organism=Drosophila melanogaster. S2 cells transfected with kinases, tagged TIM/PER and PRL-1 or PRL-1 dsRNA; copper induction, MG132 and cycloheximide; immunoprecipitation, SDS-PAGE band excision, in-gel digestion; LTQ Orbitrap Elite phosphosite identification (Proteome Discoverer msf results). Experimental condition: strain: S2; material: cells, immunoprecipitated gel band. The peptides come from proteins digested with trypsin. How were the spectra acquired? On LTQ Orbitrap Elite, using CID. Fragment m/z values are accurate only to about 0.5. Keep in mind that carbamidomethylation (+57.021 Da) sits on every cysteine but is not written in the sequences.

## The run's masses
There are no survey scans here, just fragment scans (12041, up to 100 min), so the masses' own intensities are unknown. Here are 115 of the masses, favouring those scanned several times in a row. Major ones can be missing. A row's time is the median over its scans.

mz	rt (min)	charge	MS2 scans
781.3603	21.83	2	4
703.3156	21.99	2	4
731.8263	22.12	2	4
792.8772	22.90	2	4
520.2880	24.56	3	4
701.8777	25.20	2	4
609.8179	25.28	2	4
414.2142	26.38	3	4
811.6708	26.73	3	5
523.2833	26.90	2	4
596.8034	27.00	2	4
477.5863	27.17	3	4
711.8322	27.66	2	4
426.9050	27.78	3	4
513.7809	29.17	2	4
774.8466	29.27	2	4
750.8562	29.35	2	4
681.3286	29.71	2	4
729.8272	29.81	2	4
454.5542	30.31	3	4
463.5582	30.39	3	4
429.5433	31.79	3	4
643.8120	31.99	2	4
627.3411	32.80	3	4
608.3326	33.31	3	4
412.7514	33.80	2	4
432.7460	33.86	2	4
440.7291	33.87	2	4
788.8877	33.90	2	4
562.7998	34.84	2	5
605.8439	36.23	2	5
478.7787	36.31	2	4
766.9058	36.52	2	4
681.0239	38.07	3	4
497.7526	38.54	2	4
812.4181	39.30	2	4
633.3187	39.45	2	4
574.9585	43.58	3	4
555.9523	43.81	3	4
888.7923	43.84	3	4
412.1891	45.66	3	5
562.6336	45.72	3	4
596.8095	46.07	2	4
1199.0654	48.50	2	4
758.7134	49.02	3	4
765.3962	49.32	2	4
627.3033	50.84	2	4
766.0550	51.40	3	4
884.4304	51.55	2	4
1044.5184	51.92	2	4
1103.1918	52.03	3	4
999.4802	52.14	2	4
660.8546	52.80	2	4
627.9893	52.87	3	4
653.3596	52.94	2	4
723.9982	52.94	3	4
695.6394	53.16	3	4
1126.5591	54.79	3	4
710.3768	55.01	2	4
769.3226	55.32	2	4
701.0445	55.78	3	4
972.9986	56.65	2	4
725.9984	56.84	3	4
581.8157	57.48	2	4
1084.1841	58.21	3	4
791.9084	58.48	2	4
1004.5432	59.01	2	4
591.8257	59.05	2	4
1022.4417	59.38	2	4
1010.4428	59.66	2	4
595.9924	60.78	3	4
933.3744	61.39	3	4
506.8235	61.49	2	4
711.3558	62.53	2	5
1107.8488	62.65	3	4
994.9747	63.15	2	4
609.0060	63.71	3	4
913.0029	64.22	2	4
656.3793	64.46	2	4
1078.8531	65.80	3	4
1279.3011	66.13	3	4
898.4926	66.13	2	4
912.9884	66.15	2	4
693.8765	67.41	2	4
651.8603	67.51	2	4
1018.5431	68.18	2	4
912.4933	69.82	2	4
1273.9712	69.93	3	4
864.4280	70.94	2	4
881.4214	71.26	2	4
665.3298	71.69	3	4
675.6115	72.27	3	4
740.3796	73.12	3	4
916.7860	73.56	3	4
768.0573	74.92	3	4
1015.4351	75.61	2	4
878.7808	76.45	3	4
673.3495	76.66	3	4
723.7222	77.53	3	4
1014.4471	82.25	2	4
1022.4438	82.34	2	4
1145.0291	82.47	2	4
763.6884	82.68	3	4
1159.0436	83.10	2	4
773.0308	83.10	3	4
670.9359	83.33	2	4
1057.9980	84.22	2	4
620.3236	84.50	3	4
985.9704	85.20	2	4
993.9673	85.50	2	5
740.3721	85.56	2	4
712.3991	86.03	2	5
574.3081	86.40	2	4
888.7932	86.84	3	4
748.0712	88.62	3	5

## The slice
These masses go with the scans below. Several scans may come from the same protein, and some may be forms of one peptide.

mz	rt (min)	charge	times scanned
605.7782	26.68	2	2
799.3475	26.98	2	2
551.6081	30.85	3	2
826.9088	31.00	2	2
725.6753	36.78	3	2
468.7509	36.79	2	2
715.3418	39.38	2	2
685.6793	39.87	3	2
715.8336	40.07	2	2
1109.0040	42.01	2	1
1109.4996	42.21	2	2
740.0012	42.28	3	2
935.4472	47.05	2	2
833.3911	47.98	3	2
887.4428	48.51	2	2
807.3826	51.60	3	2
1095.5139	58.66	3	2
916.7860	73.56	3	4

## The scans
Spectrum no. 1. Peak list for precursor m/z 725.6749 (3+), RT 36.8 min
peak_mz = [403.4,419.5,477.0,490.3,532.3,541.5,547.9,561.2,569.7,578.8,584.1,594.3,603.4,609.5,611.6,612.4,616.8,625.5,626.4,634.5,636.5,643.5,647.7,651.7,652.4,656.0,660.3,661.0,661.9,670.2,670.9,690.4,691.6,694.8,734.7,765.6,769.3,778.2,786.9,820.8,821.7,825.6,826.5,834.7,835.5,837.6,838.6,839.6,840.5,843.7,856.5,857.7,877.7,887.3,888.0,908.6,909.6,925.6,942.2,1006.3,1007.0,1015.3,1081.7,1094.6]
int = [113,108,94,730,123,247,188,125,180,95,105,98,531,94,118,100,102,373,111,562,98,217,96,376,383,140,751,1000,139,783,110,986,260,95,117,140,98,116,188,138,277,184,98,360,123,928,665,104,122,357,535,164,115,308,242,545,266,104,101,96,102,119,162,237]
Candidates:
1) QTHIESCPQGEAFSISQQK (0.99)
Peaks accounted for: 403.4 y3 | 419.5 y7(2+) | 490.3 y4 | 541.5 b9(2+) | 547.9 y10(2+) | 603.4 y5 | 609.5 b5 | 625.5 b11-H2O(2+) | 634.5 b11(2+) | 660.3 y12(2+) | 670.2 b12(2+) | 690.4 y6 | 691.6 y6 isotope | 786.9 b14(2+) | 837.6 y7 | 843.7 b15(2+) | 856.5 b7 | 857.7 b7 isotope | 887.3 b16(2+) | 908.6 y8 | 909.6 y8 isotope | 942.2 b17-H2O(2+) | 1015.3 b18(2+) or y18-H2O(2+) | 1094.6 y10

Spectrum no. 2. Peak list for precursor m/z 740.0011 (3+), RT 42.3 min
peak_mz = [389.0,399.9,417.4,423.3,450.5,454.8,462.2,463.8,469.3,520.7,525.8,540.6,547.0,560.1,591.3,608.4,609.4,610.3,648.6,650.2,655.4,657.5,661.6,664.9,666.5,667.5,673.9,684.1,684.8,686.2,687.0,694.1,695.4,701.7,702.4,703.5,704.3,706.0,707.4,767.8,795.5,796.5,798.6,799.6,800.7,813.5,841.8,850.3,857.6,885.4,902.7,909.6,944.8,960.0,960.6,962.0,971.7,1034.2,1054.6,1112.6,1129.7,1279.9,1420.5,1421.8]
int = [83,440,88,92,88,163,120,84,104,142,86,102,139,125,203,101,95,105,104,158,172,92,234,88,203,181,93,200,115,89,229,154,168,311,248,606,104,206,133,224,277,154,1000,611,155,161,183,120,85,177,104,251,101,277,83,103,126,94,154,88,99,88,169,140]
Candidates:
1) GYQTSFESN(deam)GGYQPPLETNK (0.85)
2) another sequence or form (0.15)
Peaks accounted for: 399.9 y7(2+) | 450.5 b4 | 666.5 b6-H2O | 701.7 y6 | 703.5 y13(2+) | 795.5 b7-H2O | 796.5 b7-H2O isotope | 798.6 y7 | 799.6 y7 isotope | 813.5 b7 | 841.8 y15(2+) | 885.4 y16(2+) | 909.6 y8-NH3 | 1129.7 b11 or y10-NH3 | 1420.5 b13

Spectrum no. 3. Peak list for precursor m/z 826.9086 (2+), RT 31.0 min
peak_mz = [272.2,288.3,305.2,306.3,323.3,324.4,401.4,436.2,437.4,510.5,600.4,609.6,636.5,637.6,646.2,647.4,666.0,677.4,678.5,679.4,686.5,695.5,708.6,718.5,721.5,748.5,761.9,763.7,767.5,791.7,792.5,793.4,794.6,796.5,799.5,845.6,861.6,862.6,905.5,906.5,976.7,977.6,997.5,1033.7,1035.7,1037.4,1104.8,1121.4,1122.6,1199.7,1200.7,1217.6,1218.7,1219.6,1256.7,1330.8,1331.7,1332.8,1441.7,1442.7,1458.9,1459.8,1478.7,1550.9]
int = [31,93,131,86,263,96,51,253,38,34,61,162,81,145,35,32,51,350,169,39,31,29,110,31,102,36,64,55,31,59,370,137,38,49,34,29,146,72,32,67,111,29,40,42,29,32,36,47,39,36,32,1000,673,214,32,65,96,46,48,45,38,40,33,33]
Candidates:
1) GHQIPSQIN(deam)GGYQPR (0.95)
Peaks accounted for: 272.2 y2 | 305.2 b3-H2O | 323.3 b3 | 436.2 b4 | 437.4 b4 isotope | 609.6 y11(2+) | 666.0 y12(2+) | 677.4 y6 | 678.5 y6 isotope | 748.5 b7 | 792.5 y7 | 793.4 y7 isotope | 861.6 b8 | 862.6 b8 isotope | 905.5 y8 | 976.7 b9 | 977.6 b9 isotope | 1199.7 y11-H2O | 1217.6 y11 | 1218.7 y11 isotope | 1330.8 y12 | 1458.9 y13 | 1459.8 y13 isotope | 1478.7 b14

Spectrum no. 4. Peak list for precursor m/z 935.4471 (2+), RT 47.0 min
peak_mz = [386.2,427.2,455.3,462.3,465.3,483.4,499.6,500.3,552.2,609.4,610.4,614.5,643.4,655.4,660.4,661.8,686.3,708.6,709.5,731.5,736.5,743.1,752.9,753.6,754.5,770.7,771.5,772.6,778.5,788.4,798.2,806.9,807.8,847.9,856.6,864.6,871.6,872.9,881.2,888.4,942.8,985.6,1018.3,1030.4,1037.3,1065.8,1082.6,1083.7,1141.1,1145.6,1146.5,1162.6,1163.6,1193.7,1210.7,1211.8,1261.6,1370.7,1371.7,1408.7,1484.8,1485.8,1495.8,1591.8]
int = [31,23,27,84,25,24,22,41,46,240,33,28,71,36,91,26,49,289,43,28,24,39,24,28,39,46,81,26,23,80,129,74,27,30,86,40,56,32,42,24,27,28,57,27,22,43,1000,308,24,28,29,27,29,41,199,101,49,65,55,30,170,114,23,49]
Candidates:
1) SAVQNCQPNYVFSISR (0.99)
Peaks accounted for: 386.2 b4 | 462.3 y4 | 483.4 b5-NH3 | 500.3 b5 | 609.4 y5 | 610.4 y5 isotope | 643.4 b6-NH3 | 660.4 b6 | 708.6 y6 | 709.5 y6 isotope | 743.1 y12(2+) | 771.5 b7-NH3 | 772.6 b7-NH3 isotope | 788.4 b7 | 798.2 y13-H2O(2+) | 806.9 y13(2+) | 856.6 y14(2+) | 871.6 y7 | 985.6 y8 | 1082.6 y9 | 1083.7 y9 isotope | 1145.6 b10-NH3 | 1162.6 b10 | 1193.7 y10-NH3 | 1210.7 y10 | 1211.8 y10 isotope | 1261.6 b11 | 1370.7 y11 | 1371.7 y11 isotope | 1408.7 b12 | 1484.8 y12 | 1485.8 y12 isotope | 1495.8 b13 | 1591.8 b14-NH3

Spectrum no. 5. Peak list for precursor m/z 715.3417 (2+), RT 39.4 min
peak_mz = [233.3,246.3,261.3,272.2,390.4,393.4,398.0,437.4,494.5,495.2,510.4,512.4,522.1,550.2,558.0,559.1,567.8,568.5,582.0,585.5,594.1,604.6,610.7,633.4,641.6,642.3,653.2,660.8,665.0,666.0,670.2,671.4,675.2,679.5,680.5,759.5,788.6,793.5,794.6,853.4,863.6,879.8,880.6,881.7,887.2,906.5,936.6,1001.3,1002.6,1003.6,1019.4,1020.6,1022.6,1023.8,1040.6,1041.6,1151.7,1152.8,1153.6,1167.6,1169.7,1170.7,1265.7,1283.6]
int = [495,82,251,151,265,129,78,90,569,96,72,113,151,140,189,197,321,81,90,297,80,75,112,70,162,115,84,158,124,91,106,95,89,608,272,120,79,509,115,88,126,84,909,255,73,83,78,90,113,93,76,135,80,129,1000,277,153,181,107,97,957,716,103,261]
Candidates:
1) FLECSNGQTFVK (0.99)
Peaks accounted for: 233.3 a2 | 246.3 y2 | 261.3 b2 | 390.4 b3 | 393.4 y3 | 494.5 y4 | 585.5 y10(2+) | 604.6 y5-H2O | 679.5 y6 | 680.5 y6 isotope | 793.5 y7 | 794.6 y7 isotope | 863.6 y8-NH3 | 880.6 y8 | 881.7 y8 isotope | 936.6 b8 | 1019.4 b9-H2O | 1020.6 b9-NH3 | 1022.6 y9-H2O | 1040.6 y9 | 1041.6 y9 isotope | 1167.6 b10-NH3 | 1169.7 y10 | 1170.7 y10 isotope | 1265.7 y11-NH3 or b11-H2O | 1283.6 b11

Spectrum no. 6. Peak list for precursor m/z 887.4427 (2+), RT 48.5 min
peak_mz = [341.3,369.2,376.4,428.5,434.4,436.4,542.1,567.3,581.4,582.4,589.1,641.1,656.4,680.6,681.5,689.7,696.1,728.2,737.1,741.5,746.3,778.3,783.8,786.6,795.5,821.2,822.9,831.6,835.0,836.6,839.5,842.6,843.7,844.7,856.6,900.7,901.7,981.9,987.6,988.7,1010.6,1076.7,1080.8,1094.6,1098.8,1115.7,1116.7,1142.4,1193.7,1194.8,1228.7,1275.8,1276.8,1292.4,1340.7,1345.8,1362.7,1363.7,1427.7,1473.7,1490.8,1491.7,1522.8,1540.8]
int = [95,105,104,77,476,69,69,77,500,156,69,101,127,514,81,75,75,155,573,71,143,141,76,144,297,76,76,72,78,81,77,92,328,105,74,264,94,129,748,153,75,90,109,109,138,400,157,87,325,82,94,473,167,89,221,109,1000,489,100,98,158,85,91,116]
Candidates:
1) LAVQSCQSGYVFSISK (0.99)
Peaks accounted for: 434.4 y4 | 581.4 y5 | 582.4 y5 isotope | 680.6 y6 | 681.5 y6 isotope | 737.1 y13-H2O(2+) | 746.3 y13(2+) | 786.6 y14-H2O(2+) | 795.5 y14(2+) | 843.7 y7 | 844.7 y7 isotope | 856.6 b8-H2O | 900.7 y8 | 901.7 y8 isotope | 987.6 y9 | 988.7 y9 isotope | 1094.6 b10 | 1098.8 y10-NH3 | 1115.7 y10 | 1116.7 y10 isotope | 1193.7 b11 | 1194.8 b11 isotope | 1275.8 y11 | 1276.8 y11 isotope | 1340.7 b12 | 1362.7 y12 | 1363.7 y12 isotope | 1427.7 b13 | 1473.7 y13-NH3 | 1490.8 y13 | 1491.7 y13 isotope | 1522.8 b14-H2O | 1540.8 b14

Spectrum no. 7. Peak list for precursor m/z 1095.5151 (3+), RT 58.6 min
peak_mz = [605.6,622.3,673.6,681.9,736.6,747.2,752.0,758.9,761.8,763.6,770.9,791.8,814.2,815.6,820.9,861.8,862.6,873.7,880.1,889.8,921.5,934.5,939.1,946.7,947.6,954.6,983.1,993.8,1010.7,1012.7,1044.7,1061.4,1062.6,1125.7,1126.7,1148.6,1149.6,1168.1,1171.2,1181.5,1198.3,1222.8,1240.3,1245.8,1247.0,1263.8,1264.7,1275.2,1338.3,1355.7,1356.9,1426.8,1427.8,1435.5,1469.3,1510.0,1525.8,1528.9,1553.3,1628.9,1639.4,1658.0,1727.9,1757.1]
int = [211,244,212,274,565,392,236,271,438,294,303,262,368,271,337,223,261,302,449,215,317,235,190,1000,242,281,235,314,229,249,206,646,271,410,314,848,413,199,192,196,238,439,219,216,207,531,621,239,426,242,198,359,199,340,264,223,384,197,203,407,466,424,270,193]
Candidates:
1) GPTDHVEYLIETTTVTTYDSDGPESASSLAK (0.90)
Peaks accounted for: 736.6 b7 | 889.8 y9 | 946.7 y10 | 947.6 y10 isotope | 1010.7 y28(3+) | 1012.7 b9 | 1061.4 y11 | 1125.7 b10 | 1126.7 b10 isotope | 1148.6 y12 | 1149.6 y12 isotope | 1247.0 b23(2+) | 1263.8 y13 | 1275.2 y24(2+) | 1355.7 b12 | 1356.9 b12 isotope | 1426.8 y14 | 1427.8 y14 isotope | 1628.9 y16 | 1727.9 y17

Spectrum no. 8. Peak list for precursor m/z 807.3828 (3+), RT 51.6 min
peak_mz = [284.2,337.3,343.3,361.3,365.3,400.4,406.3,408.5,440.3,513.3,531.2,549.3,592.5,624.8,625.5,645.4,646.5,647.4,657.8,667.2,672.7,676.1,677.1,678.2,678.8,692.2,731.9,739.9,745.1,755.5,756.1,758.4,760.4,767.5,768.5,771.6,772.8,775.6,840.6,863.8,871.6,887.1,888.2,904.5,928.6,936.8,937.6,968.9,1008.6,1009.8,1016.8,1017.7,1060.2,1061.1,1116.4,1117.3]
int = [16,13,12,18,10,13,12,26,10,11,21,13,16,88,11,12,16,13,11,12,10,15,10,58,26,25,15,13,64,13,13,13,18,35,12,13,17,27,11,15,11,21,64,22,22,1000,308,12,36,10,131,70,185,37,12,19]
Candidates:
1) STLSCPPQAQGLYLHPFDCTK (0.99)
Peaks accounted for: 408.5 y3 | 624.8 y16(3+) | 678.2 y17(3+) | 745.1 y19(3+) | 767.5 y6 | 768.5 y6 isotope | 775.6 y13(2+) | 888.2 y15(2+) | 904.5 y7 | 936.8 y16(2+) | 1016.8 y17(2+) | 1060.2 y18(2+)

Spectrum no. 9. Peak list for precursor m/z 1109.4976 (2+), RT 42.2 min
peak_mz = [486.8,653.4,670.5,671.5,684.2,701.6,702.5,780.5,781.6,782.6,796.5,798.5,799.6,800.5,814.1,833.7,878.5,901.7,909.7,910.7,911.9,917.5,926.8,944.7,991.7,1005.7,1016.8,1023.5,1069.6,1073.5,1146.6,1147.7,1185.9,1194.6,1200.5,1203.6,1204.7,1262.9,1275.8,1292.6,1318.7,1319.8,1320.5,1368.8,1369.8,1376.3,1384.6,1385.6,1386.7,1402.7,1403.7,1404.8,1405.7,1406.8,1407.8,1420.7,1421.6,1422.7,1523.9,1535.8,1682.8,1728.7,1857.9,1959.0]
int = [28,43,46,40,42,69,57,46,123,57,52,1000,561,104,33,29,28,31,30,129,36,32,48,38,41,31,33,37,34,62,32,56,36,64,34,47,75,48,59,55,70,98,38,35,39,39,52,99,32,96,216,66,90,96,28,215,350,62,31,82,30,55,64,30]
The same neutral mass as scan 2, at another charge and at about the same time. Shared peaks include that scan's b13, y6 and y7.
Candidates:
1) GYQTSFESN(deam)GGYQPPLETNK (0.70)
2) GYQ(deam)TSFESNGGYQPPLETNK (0.05)
3) another sequence or form (0.25)
Peaks accounted for under the best match: 701.6 y6 | 780.5 y7-H2O | 781.6 y7-NH3 | 782.6 y7-NH3 isotope | 796.5 b7-NH3 | 798.5 y7 | 799.6 y7 isotope | 1146.6 y10 | 1292.6 b12 | 1318.7 y12 | 1402.7 b13-H2O | 1403.7 b13-NH3 | 1404.8 b13-NH3 isotope | 1405.7 y13 | 1406.8 y13 isotope | 1420.7 b13

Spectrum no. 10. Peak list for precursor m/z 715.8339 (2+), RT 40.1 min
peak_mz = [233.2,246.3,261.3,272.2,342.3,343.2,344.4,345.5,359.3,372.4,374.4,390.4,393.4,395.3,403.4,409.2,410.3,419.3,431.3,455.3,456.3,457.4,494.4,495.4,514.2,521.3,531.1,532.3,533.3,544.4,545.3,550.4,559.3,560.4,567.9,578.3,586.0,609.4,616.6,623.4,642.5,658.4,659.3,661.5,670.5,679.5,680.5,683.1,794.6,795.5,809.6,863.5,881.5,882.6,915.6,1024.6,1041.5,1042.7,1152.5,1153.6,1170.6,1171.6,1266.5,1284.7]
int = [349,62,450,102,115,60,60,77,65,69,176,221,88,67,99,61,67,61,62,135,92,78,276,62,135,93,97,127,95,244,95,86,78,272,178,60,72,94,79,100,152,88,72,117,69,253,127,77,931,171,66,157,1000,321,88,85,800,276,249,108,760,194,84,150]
Candidates:
1) FLECSNGETFVK (0.99)
Peaks accounted for: 233.2 a2 | 246.3 y2 | 261.3 b2 | 372.4 b3-H2O | 390.4 b3 | 393.4 y3 | 494.4 y4 | 495.4 y4 isotope | 521.3 y9(2+) | 532.3 b4-H2O | 550.4 b4 | 586.0 y10(2+) | 609.4 a5 | 623.4 y5 | 642.5 y11(2+) | 680.5 y6 | 794.6 y7 | 795.5 y7 isotope | 881.5 y8 | 882.6 y8 isotope | 1024.6 y9-NH3 | 1041.5 y9 | 1042.7 y9 isotope | 1170.6 y10 | 1171.6 y10 isotope | 1284.7 b11

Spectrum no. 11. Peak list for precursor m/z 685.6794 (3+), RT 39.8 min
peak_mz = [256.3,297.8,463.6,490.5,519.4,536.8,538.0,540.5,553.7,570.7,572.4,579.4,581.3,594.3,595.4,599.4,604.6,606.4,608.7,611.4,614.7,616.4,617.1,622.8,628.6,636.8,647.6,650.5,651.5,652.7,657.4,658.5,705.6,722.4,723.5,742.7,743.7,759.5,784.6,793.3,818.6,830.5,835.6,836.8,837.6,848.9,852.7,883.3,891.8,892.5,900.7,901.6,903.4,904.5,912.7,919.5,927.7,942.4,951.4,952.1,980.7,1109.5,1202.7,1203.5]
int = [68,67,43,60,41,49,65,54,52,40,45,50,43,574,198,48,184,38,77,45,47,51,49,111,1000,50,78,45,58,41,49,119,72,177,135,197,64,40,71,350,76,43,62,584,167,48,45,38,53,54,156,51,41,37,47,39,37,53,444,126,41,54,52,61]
Candidates:
1) GPTQSTLYVEGSLQPNHAR (0.99)
Peaks accounted for: 256.3 b3 | 490.5 y9(2+) | 572.4 b6 | 594.3 y5 | 595.4 y5 isotope | 604.6 y11(2+) | 628.6 y17-H2O(3+) | 658.5 b13-H2O(2+) | 722.4 y6 | 742.7 y13(2+) | 793.3 y14(2+) | 830.5 b8-H2O | 835.6 y7 | 836.8 y15(2+) | 900.7 y16(2+) | 951.4 y17(2+) | 1202.7 b12-H2O

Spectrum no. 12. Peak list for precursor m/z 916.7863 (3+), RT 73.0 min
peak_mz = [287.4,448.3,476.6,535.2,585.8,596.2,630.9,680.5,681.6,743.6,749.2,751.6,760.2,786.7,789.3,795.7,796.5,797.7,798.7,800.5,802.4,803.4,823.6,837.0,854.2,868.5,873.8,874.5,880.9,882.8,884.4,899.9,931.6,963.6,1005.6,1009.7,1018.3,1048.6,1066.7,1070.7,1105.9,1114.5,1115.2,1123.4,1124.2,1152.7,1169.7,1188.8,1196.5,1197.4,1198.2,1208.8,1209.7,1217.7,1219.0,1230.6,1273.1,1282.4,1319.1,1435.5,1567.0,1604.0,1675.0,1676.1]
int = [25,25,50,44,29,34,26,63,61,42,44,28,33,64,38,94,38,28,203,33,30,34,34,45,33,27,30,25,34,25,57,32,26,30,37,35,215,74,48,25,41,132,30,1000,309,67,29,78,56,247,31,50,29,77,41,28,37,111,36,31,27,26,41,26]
Candidates:
1) VSGLFPNPFDATGYLTCIDGHTLPR (0.90)
Peaks accounted for: 680.5 y6 | 795.7 y7 | 1114.5 y20-H2O(2+) or y20-NH3(2+) | 1123.4 y20(2+) | 1152.7 y10-NH3 | 1169.7 y10 | 1604.0 y14 | 1675.0 y15 | 1676.1 y15 isotope

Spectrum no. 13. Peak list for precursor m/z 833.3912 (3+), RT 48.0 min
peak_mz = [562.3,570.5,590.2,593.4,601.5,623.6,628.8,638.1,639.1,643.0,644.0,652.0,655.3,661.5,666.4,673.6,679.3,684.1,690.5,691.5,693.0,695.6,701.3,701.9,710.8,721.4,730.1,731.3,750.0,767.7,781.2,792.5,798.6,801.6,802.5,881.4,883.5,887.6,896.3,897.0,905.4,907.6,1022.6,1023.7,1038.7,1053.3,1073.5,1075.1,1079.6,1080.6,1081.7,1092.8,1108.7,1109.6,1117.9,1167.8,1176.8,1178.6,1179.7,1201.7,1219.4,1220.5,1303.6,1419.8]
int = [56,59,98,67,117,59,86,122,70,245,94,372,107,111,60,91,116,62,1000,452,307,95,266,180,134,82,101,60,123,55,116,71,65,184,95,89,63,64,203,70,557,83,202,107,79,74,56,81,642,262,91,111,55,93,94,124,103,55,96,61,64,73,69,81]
Candidates:
1) TYEDFHNPSQTVGGFQPPYSVK (0.99)
Peaks accounted for: 590.2 y11(2+) | 593.4 y5 | 652.0 b11-H2O(2+) | 690.5 y6 | 691.5 y6 isotope | 767.7 b14(2+) | 801.6 y7-NH3 | 802.5 y7-NH3 isotope | 907.6 b7 | 1022.6 y9 | 1023.7 y9 isotope | 1053.3 y19(2+) | 1073.5 b9-H2O | 1079.6 y10 | 1080.6 y10 isotope | 1108.7 y20-H2O(2+) | 1117.9 y20(2+) | 1167.8 b21-H2O(2+) | 1176.8 b21(2+) | 1178.6 y11 | 1201.7 b10-H2O | 1219.4 b10 | 1303.6 b11-NH3 | 1419.8 b12

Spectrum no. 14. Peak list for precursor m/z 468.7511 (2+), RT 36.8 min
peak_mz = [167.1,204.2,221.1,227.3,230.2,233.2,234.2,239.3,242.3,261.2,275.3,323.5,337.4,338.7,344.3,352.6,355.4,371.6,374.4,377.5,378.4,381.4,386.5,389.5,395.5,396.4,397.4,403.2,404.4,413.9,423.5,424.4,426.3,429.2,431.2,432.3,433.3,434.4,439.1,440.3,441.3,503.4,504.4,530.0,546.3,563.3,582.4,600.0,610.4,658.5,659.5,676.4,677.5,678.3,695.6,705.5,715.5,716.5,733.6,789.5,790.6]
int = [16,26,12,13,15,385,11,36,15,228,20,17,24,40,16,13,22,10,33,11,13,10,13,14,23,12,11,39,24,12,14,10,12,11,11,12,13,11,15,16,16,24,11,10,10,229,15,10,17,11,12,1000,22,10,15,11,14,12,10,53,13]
Candidates:
1) FLLCQAGK (0.99)
Peaks accounted for: 204.2 y2 | 233.2 a2 | 261.2 b2 | 338.7 y6(2+) | 374.4 b3 | 395.5 y7(2+) | 403.2 y4 | 563.3 y5 | 676.4 y6 | 677.5 y6 isotope | 789.5 y7 | 790.6 y7 isotope

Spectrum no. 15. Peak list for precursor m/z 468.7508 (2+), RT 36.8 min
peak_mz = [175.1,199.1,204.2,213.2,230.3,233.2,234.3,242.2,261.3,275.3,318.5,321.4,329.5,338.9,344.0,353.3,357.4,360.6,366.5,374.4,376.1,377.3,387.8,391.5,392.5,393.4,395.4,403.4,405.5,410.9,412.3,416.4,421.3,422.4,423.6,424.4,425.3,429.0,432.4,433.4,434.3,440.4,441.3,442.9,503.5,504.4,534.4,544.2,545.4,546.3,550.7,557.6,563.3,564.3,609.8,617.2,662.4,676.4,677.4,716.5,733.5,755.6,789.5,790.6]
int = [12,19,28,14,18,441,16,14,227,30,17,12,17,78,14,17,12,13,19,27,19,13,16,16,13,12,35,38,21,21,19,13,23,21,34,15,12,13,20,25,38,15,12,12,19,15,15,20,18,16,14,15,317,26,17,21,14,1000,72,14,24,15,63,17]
The same precursor as scan 14 and at about the same time. Recurring here: that scan's b3, y2, y4, y5, y6, y6(2+), y7 and y7(2+).
Candidates:
1) FLLCQAGK (0.99)
Peaks accounted for: 204.2 y2 | 233.2 a2 | 261.3 b2 | 275.3 y3 | 338.9 y6(2+) | 374.4 b3 | 395.4 y7(2+) | 403.4 y4 | 563.3 y5 | 564.3 y5 isotope | 676.4 y6 | 677.4 y6 isotope | 733.5 b6 | 789.5 y7

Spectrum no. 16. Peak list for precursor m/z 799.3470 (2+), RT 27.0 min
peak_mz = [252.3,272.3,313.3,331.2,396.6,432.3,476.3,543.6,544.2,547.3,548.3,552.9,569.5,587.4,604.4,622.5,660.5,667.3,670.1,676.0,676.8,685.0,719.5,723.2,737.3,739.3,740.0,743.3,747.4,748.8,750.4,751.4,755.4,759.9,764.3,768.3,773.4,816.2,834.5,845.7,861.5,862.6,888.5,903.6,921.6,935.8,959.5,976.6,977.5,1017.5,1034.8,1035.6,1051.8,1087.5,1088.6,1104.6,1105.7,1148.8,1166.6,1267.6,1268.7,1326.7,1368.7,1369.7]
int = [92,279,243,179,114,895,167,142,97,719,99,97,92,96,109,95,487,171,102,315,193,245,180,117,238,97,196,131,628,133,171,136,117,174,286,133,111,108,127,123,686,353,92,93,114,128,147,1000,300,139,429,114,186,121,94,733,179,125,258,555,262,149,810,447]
Candidates:
1) TQTYQDNSLDCPR (0.99)
Peaks accounted for: 272.3 y2 | 313.3 b3-H2O | 331.2 b3 | 432.3 y3 | 476.3 b4-H2O | 547.3 y4 | 548.3 y4 isotope | 552.9 y9(2+) | 604.4 b5-H2O | 622.5 b5 | 660.5 y5 | 685.0 y11(2+) | 719.5 b6-H2O | 737.3 b6 | 747.4 y6 | 861.5 y7 | 862.6 y7 isotope | 921.6 b8-NH3 | 959.5 y8-NH3 | 976.6 y8 | 977.5 y8 isotope | 1087.5 y9-NH3 | 1088.6 y9-NH3 isotope | 1104.6 y9 | 1105.7 y9 isotope | 1166.6 b10 | 1267.6 y10 | 1268.7 y10 isotope | 1326.7 b11 | 1368.7 y11 | 1369.7 y11 isotope

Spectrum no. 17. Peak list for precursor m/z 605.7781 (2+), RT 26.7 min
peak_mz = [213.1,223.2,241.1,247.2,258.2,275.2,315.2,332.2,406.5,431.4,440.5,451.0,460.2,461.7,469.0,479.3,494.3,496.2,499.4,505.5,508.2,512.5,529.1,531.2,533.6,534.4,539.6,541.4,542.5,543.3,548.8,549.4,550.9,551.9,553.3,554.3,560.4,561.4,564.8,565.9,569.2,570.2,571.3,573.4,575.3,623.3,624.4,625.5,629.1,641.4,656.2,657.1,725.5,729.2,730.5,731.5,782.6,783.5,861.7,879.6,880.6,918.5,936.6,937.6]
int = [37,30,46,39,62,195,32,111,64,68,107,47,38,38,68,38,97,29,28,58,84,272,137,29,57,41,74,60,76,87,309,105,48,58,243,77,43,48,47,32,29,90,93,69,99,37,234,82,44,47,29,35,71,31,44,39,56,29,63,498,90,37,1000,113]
Candidates:
1) NCGPGTAFSTAK (0.99)
Peaks accounted for: 247.2 a2 | 258.2 b2-NH3 | 275.2 b2 | 315.2 b3-NH3 | 332.2 b3 | 406.5 y4 | 440.5 y9(2+) | 548.8 y11(2+) | 553.3 y5 | 554.3 y5 isotope | 569.2 b6-H2O | 570.2 b6-NH3 | 624.4 y6 | 625.5 y6 isotope | 641.4 b7-NH3 | 725.5 y7 | 782.6 y8 | 783.5 y8 isotope | 879.6 y9 | 880.6 y9 isotope | 918.5 y10-H2O | 936.6 y10 | 937.6 y10 isotope

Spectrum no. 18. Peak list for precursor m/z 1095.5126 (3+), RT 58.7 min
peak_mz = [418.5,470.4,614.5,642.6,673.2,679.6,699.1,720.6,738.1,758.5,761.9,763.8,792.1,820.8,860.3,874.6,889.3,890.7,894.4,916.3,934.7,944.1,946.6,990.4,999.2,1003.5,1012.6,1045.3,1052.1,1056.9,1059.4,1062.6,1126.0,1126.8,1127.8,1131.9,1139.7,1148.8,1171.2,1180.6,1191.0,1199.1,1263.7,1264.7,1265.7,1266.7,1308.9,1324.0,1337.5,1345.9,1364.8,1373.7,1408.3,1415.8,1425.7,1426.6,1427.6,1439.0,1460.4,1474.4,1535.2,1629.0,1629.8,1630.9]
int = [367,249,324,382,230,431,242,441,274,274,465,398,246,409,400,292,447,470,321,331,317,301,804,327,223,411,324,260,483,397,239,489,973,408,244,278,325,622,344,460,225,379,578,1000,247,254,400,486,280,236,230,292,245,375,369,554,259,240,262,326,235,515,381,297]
Same precursor as scan 7 and at about the same time. Recurring here: that scan's b9, y9, y10, y12, y13, y14 and y16.
Candidates:
1) GPTDHVEYLIETTTVTTYDSDGPESASSLAK (0.90)
Peaks accounted for: 418.5 y4 | 889.3 y9 | 946.6 y10 | 1012.6 b9 | 1148.8 y12 | 1263.7 y13 | 1426.6 y14 | 1427.6 y14 isotope | 1629.0 y16 | 1629.8 y16 isotope

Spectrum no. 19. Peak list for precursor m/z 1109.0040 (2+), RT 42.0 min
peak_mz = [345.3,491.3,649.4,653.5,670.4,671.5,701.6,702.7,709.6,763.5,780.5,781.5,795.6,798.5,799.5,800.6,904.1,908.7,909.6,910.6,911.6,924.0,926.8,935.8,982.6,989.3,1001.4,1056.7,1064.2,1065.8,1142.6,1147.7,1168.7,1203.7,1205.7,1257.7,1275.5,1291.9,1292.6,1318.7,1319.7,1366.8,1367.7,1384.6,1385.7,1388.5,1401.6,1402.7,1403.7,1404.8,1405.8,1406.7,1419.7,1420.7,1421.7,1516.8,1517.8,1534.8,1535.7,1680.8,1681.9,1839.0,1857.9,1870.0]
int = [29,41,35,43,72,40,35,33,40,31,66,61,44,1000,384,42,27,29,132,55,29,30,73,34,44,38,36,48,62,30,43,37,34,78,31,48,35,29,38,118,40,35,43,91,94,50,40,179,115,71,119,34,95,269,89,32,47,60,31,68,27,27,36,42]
Candidates:
1) GYQTSFESNGGYQPPLETNK (0.90)
Peaks accounted for: 345.3 y3-NH3 | 491.3 y4 | 701.6 y6 | 780.5 y7-H2O | 798.5 y7 | 799.5 y7 isotope | 909.6 y8-NH3 | 910.6 y8-NH3 isotope | 1203.7 y11 | 1401.6 b13-H2O | 1402.7 b13-NH3 | 1403.7 b13-NH3 isotope | 1419.7 b13 | 1680.8 y15 | 1681.9 y15 isotope | 1839.0 b17-NH3

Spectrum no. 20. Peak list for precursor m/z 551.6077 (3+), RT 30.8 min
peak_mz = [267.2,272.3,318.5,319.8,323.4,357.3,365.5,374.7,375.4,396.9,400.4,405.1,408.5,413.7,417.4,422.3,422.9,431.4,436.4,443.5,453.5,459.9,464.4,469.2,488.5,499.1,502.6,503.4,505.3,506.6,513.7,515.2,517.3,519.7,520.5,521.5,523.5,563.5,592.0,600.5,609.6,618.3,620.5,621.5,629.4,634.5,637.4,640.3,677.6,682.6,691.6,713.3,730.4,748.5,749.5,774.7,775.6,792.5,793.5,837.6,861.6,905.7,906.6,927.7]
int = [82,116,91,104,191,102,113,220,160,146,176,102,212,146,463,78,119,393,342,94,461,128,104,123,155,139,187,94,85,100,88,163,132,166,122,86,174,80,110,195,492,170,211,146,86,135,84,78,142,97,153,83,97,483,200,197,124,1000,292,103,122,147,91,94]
The same neutral mass as scan 3, in a different charge state and at about the same time. Shared peaks include scan 3's b4, b7, b8, y2, y6, y7, y8 and y11(2+).
Candidates:
1) GHQIPSQIN(deam)GGYQPR (0.98)
Peaks accounted for: 267.2 b5(2+) | 272.3 y2 | 374.7 b7(2+) | 396.9 y7(2+) | 400.4 y3 | 422.3 b8-H2O(2+) | 431.4 b8(2+) | 436.4 b4 | 453.5 y8(2+) | 563.5 y4 | 609.6 y11(2+) | 620.5 y5 or b6 | 677.6 y6 | 691.6 b13(2+) | 748.5 b7 | 749.5 b7 isotope | 792.5 y7 | 793.5 y7 isotope | 861.6 b8 | 905.7 y8 | 906.6 y8 isotope

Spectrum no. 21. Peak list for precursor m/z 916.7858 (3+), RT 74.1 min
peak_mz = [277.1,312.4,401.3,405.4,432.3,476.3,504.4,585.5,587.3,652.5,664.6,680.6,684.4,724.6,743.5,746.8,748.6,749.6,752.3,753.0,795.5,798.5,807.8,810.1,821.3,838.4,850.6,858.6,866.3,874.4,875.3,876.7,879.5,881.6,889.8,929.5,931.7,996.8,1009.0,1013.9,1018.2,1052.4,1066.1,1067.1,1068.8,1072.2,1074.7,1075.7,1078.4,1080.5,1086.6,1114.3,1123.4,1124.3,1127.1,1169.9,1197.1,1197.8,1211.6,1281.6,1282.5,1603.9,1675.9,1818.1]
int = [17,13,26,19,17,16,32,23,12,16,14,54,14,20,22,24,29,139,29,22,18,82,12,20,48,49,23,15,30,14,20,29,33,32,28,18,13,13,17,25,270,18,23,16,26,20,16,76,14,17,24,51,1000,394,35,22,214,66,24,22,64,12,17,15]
Same precursor as scan 12. Shared peaks include that scan's y6, y10, y14 and y20(2+).
Candidates:
1) VSGLFPNPFDATGYLTCIDGHTLPR (0.90)
Peaks accounted for: 504.4 b5 | 585.5 y10(2+) | 680.6 y6 | 752.3 y13(2+) | 798.5 y21(3+) | 838.4 y15(2+) | 1068.8 y9 | 1114.3 y20-H2O(2+) | 1123.4 y20(2+) | 1169.9 y10 | 1603.9 y14

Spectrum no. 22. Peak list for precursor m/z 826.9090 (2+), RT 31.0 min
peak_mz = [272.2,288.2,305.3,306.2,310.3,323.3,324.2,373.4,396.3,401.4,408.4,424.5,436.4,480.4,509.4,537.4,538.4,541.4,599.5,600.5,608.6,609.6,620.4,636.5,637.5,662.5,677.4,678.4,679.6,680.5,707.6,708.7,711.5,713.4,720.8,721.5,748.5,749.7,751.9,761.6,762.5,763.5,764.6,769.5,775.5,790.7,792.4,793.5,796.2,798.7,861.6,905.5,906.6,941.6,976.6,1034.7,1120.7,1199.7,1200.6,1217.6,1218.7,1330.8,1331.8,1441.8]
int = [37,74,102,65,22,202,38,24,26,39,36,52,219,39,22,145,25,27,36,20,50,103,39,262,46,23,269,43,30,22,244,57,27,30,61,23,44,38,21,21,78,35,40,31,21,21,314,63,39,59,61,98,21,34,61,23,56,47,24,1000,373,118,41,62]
Same precursor as scan 3 and at about the same time. The peaks in common include that scan's b9, y2, y6, y7, y8, y11, y11(2+) and y12.
Candidates:
1) GHQIPSQIN(deam)GGYQPR (0.98)
Peaks accounted for: 272.2 y2 | 305.3 b3-H2O | 323.3 b3 | 408.4 a4 | 436.4 b4 | 609.6 y11(2+) | 677.4 y6 | 678.4 y6 isotope | 748.5 b7 | 775.5 y7-NH3 | 792.4 y7 | 793.5 y7 isotope | 798.7 y14(2+) | 861.6 b8 | 905.5 y8 | 906.6 y8 isotope | 976.6 b9 | 1120.7 y10 | 1199.7 y11-H2O | 1217.6 y11 | 1218.7 y11 isotope | 1330.8 y12 | 1331.8 y12 isotope | 1441.8 y13-NH3

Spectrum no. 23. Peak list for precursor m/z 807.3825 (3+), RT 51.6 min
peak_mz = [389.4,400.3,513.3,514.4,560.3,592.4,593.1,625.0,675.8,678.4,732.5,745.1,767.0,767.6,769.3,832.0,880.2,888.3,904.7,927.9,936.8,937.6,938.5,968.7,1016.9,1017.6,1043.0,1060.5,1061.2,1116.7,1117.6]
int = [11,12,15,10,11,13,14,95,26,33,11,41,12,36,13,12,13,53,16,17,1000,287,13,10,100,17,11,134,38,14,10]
The same precursor as scan 8 and at about the same time. Shared peaks include that scan's y6, y15(2+), y16(2+), y16(3+), y17(2+), y17(3+), y18(2+) and y19(3+).
Candidates:
1) STLSCPPQAQGLYLHPFDCTK (0.90)
Peaks accounted for: 625.0 y16(3+) | 675.8 y11(2+) | 678.4 y17(3+) | 745.1 y19(3+) | 767.6 y6 | 888.3 y15(2+) | 936.8 y16(2+) | 1016.9 y17(2+) | 1060.5 y18(2+)

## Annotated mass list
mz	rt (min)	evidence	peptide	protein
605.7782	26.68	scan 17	NCGPGTAFSTAK	teq
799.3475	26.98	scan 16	TQTYQDNSLDCPR	teq
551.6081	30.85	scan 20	GHQIPSQIN(deam)GGYQPR	teq
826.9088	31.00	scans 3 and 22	GHQIPSQIN(deam)GGYQPR	teq
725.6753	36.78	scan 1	QTHIESCPQGEAFSISQQK	teq
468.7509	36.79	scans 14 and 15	FLLCQAGK	teq
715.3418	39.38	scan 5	FLECSNGQTFVK	teq
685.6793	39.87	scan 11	GPTQSTLYVEGSLQPNHAR	a variant or close relative of teq
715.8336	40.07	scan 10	FLECSNGETFVK	teq (or a close relative)
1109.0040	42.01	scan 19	GYQTSFESNGGYQPPLETNK	teq
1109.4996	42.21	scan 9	GYQTSFESN(deam)GGYQPPLETNK (uncertain)	teq, if the peptide is right
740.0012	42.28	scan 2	GYQTSFESN(deam)GGYQPPLETNK	teq
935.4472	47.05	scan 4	SAVQNCQPNYVFSISR	a variant or close relative of teq
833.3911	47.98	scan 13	TYEDFHNPSQTVGGFQPPYSVK	teq
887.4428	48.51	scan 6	LAVQSCQSGYVFSISK	teq
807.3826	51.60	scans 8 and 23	STLSCPPQAQGLYLHPFDCTK	teq
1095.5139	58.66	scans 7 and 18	GPTDHVEYLIETTTVTTYDSDGPESASSLAK	teq
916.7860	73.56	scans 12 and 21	VSGLFPNPFDATGYLTCIDGHTLPR	teq

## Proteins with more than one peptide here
- Scans 1, 2, 3, 4, 5, 6, 7, 8, 10, 11, 12, 13, 14, 15, 16, 17, 18, 19, 20, 21, 22 and 23: 15 peptides of SD02860p (teq, Q960G6) or of its close relatives. Scan 9 may belong here too.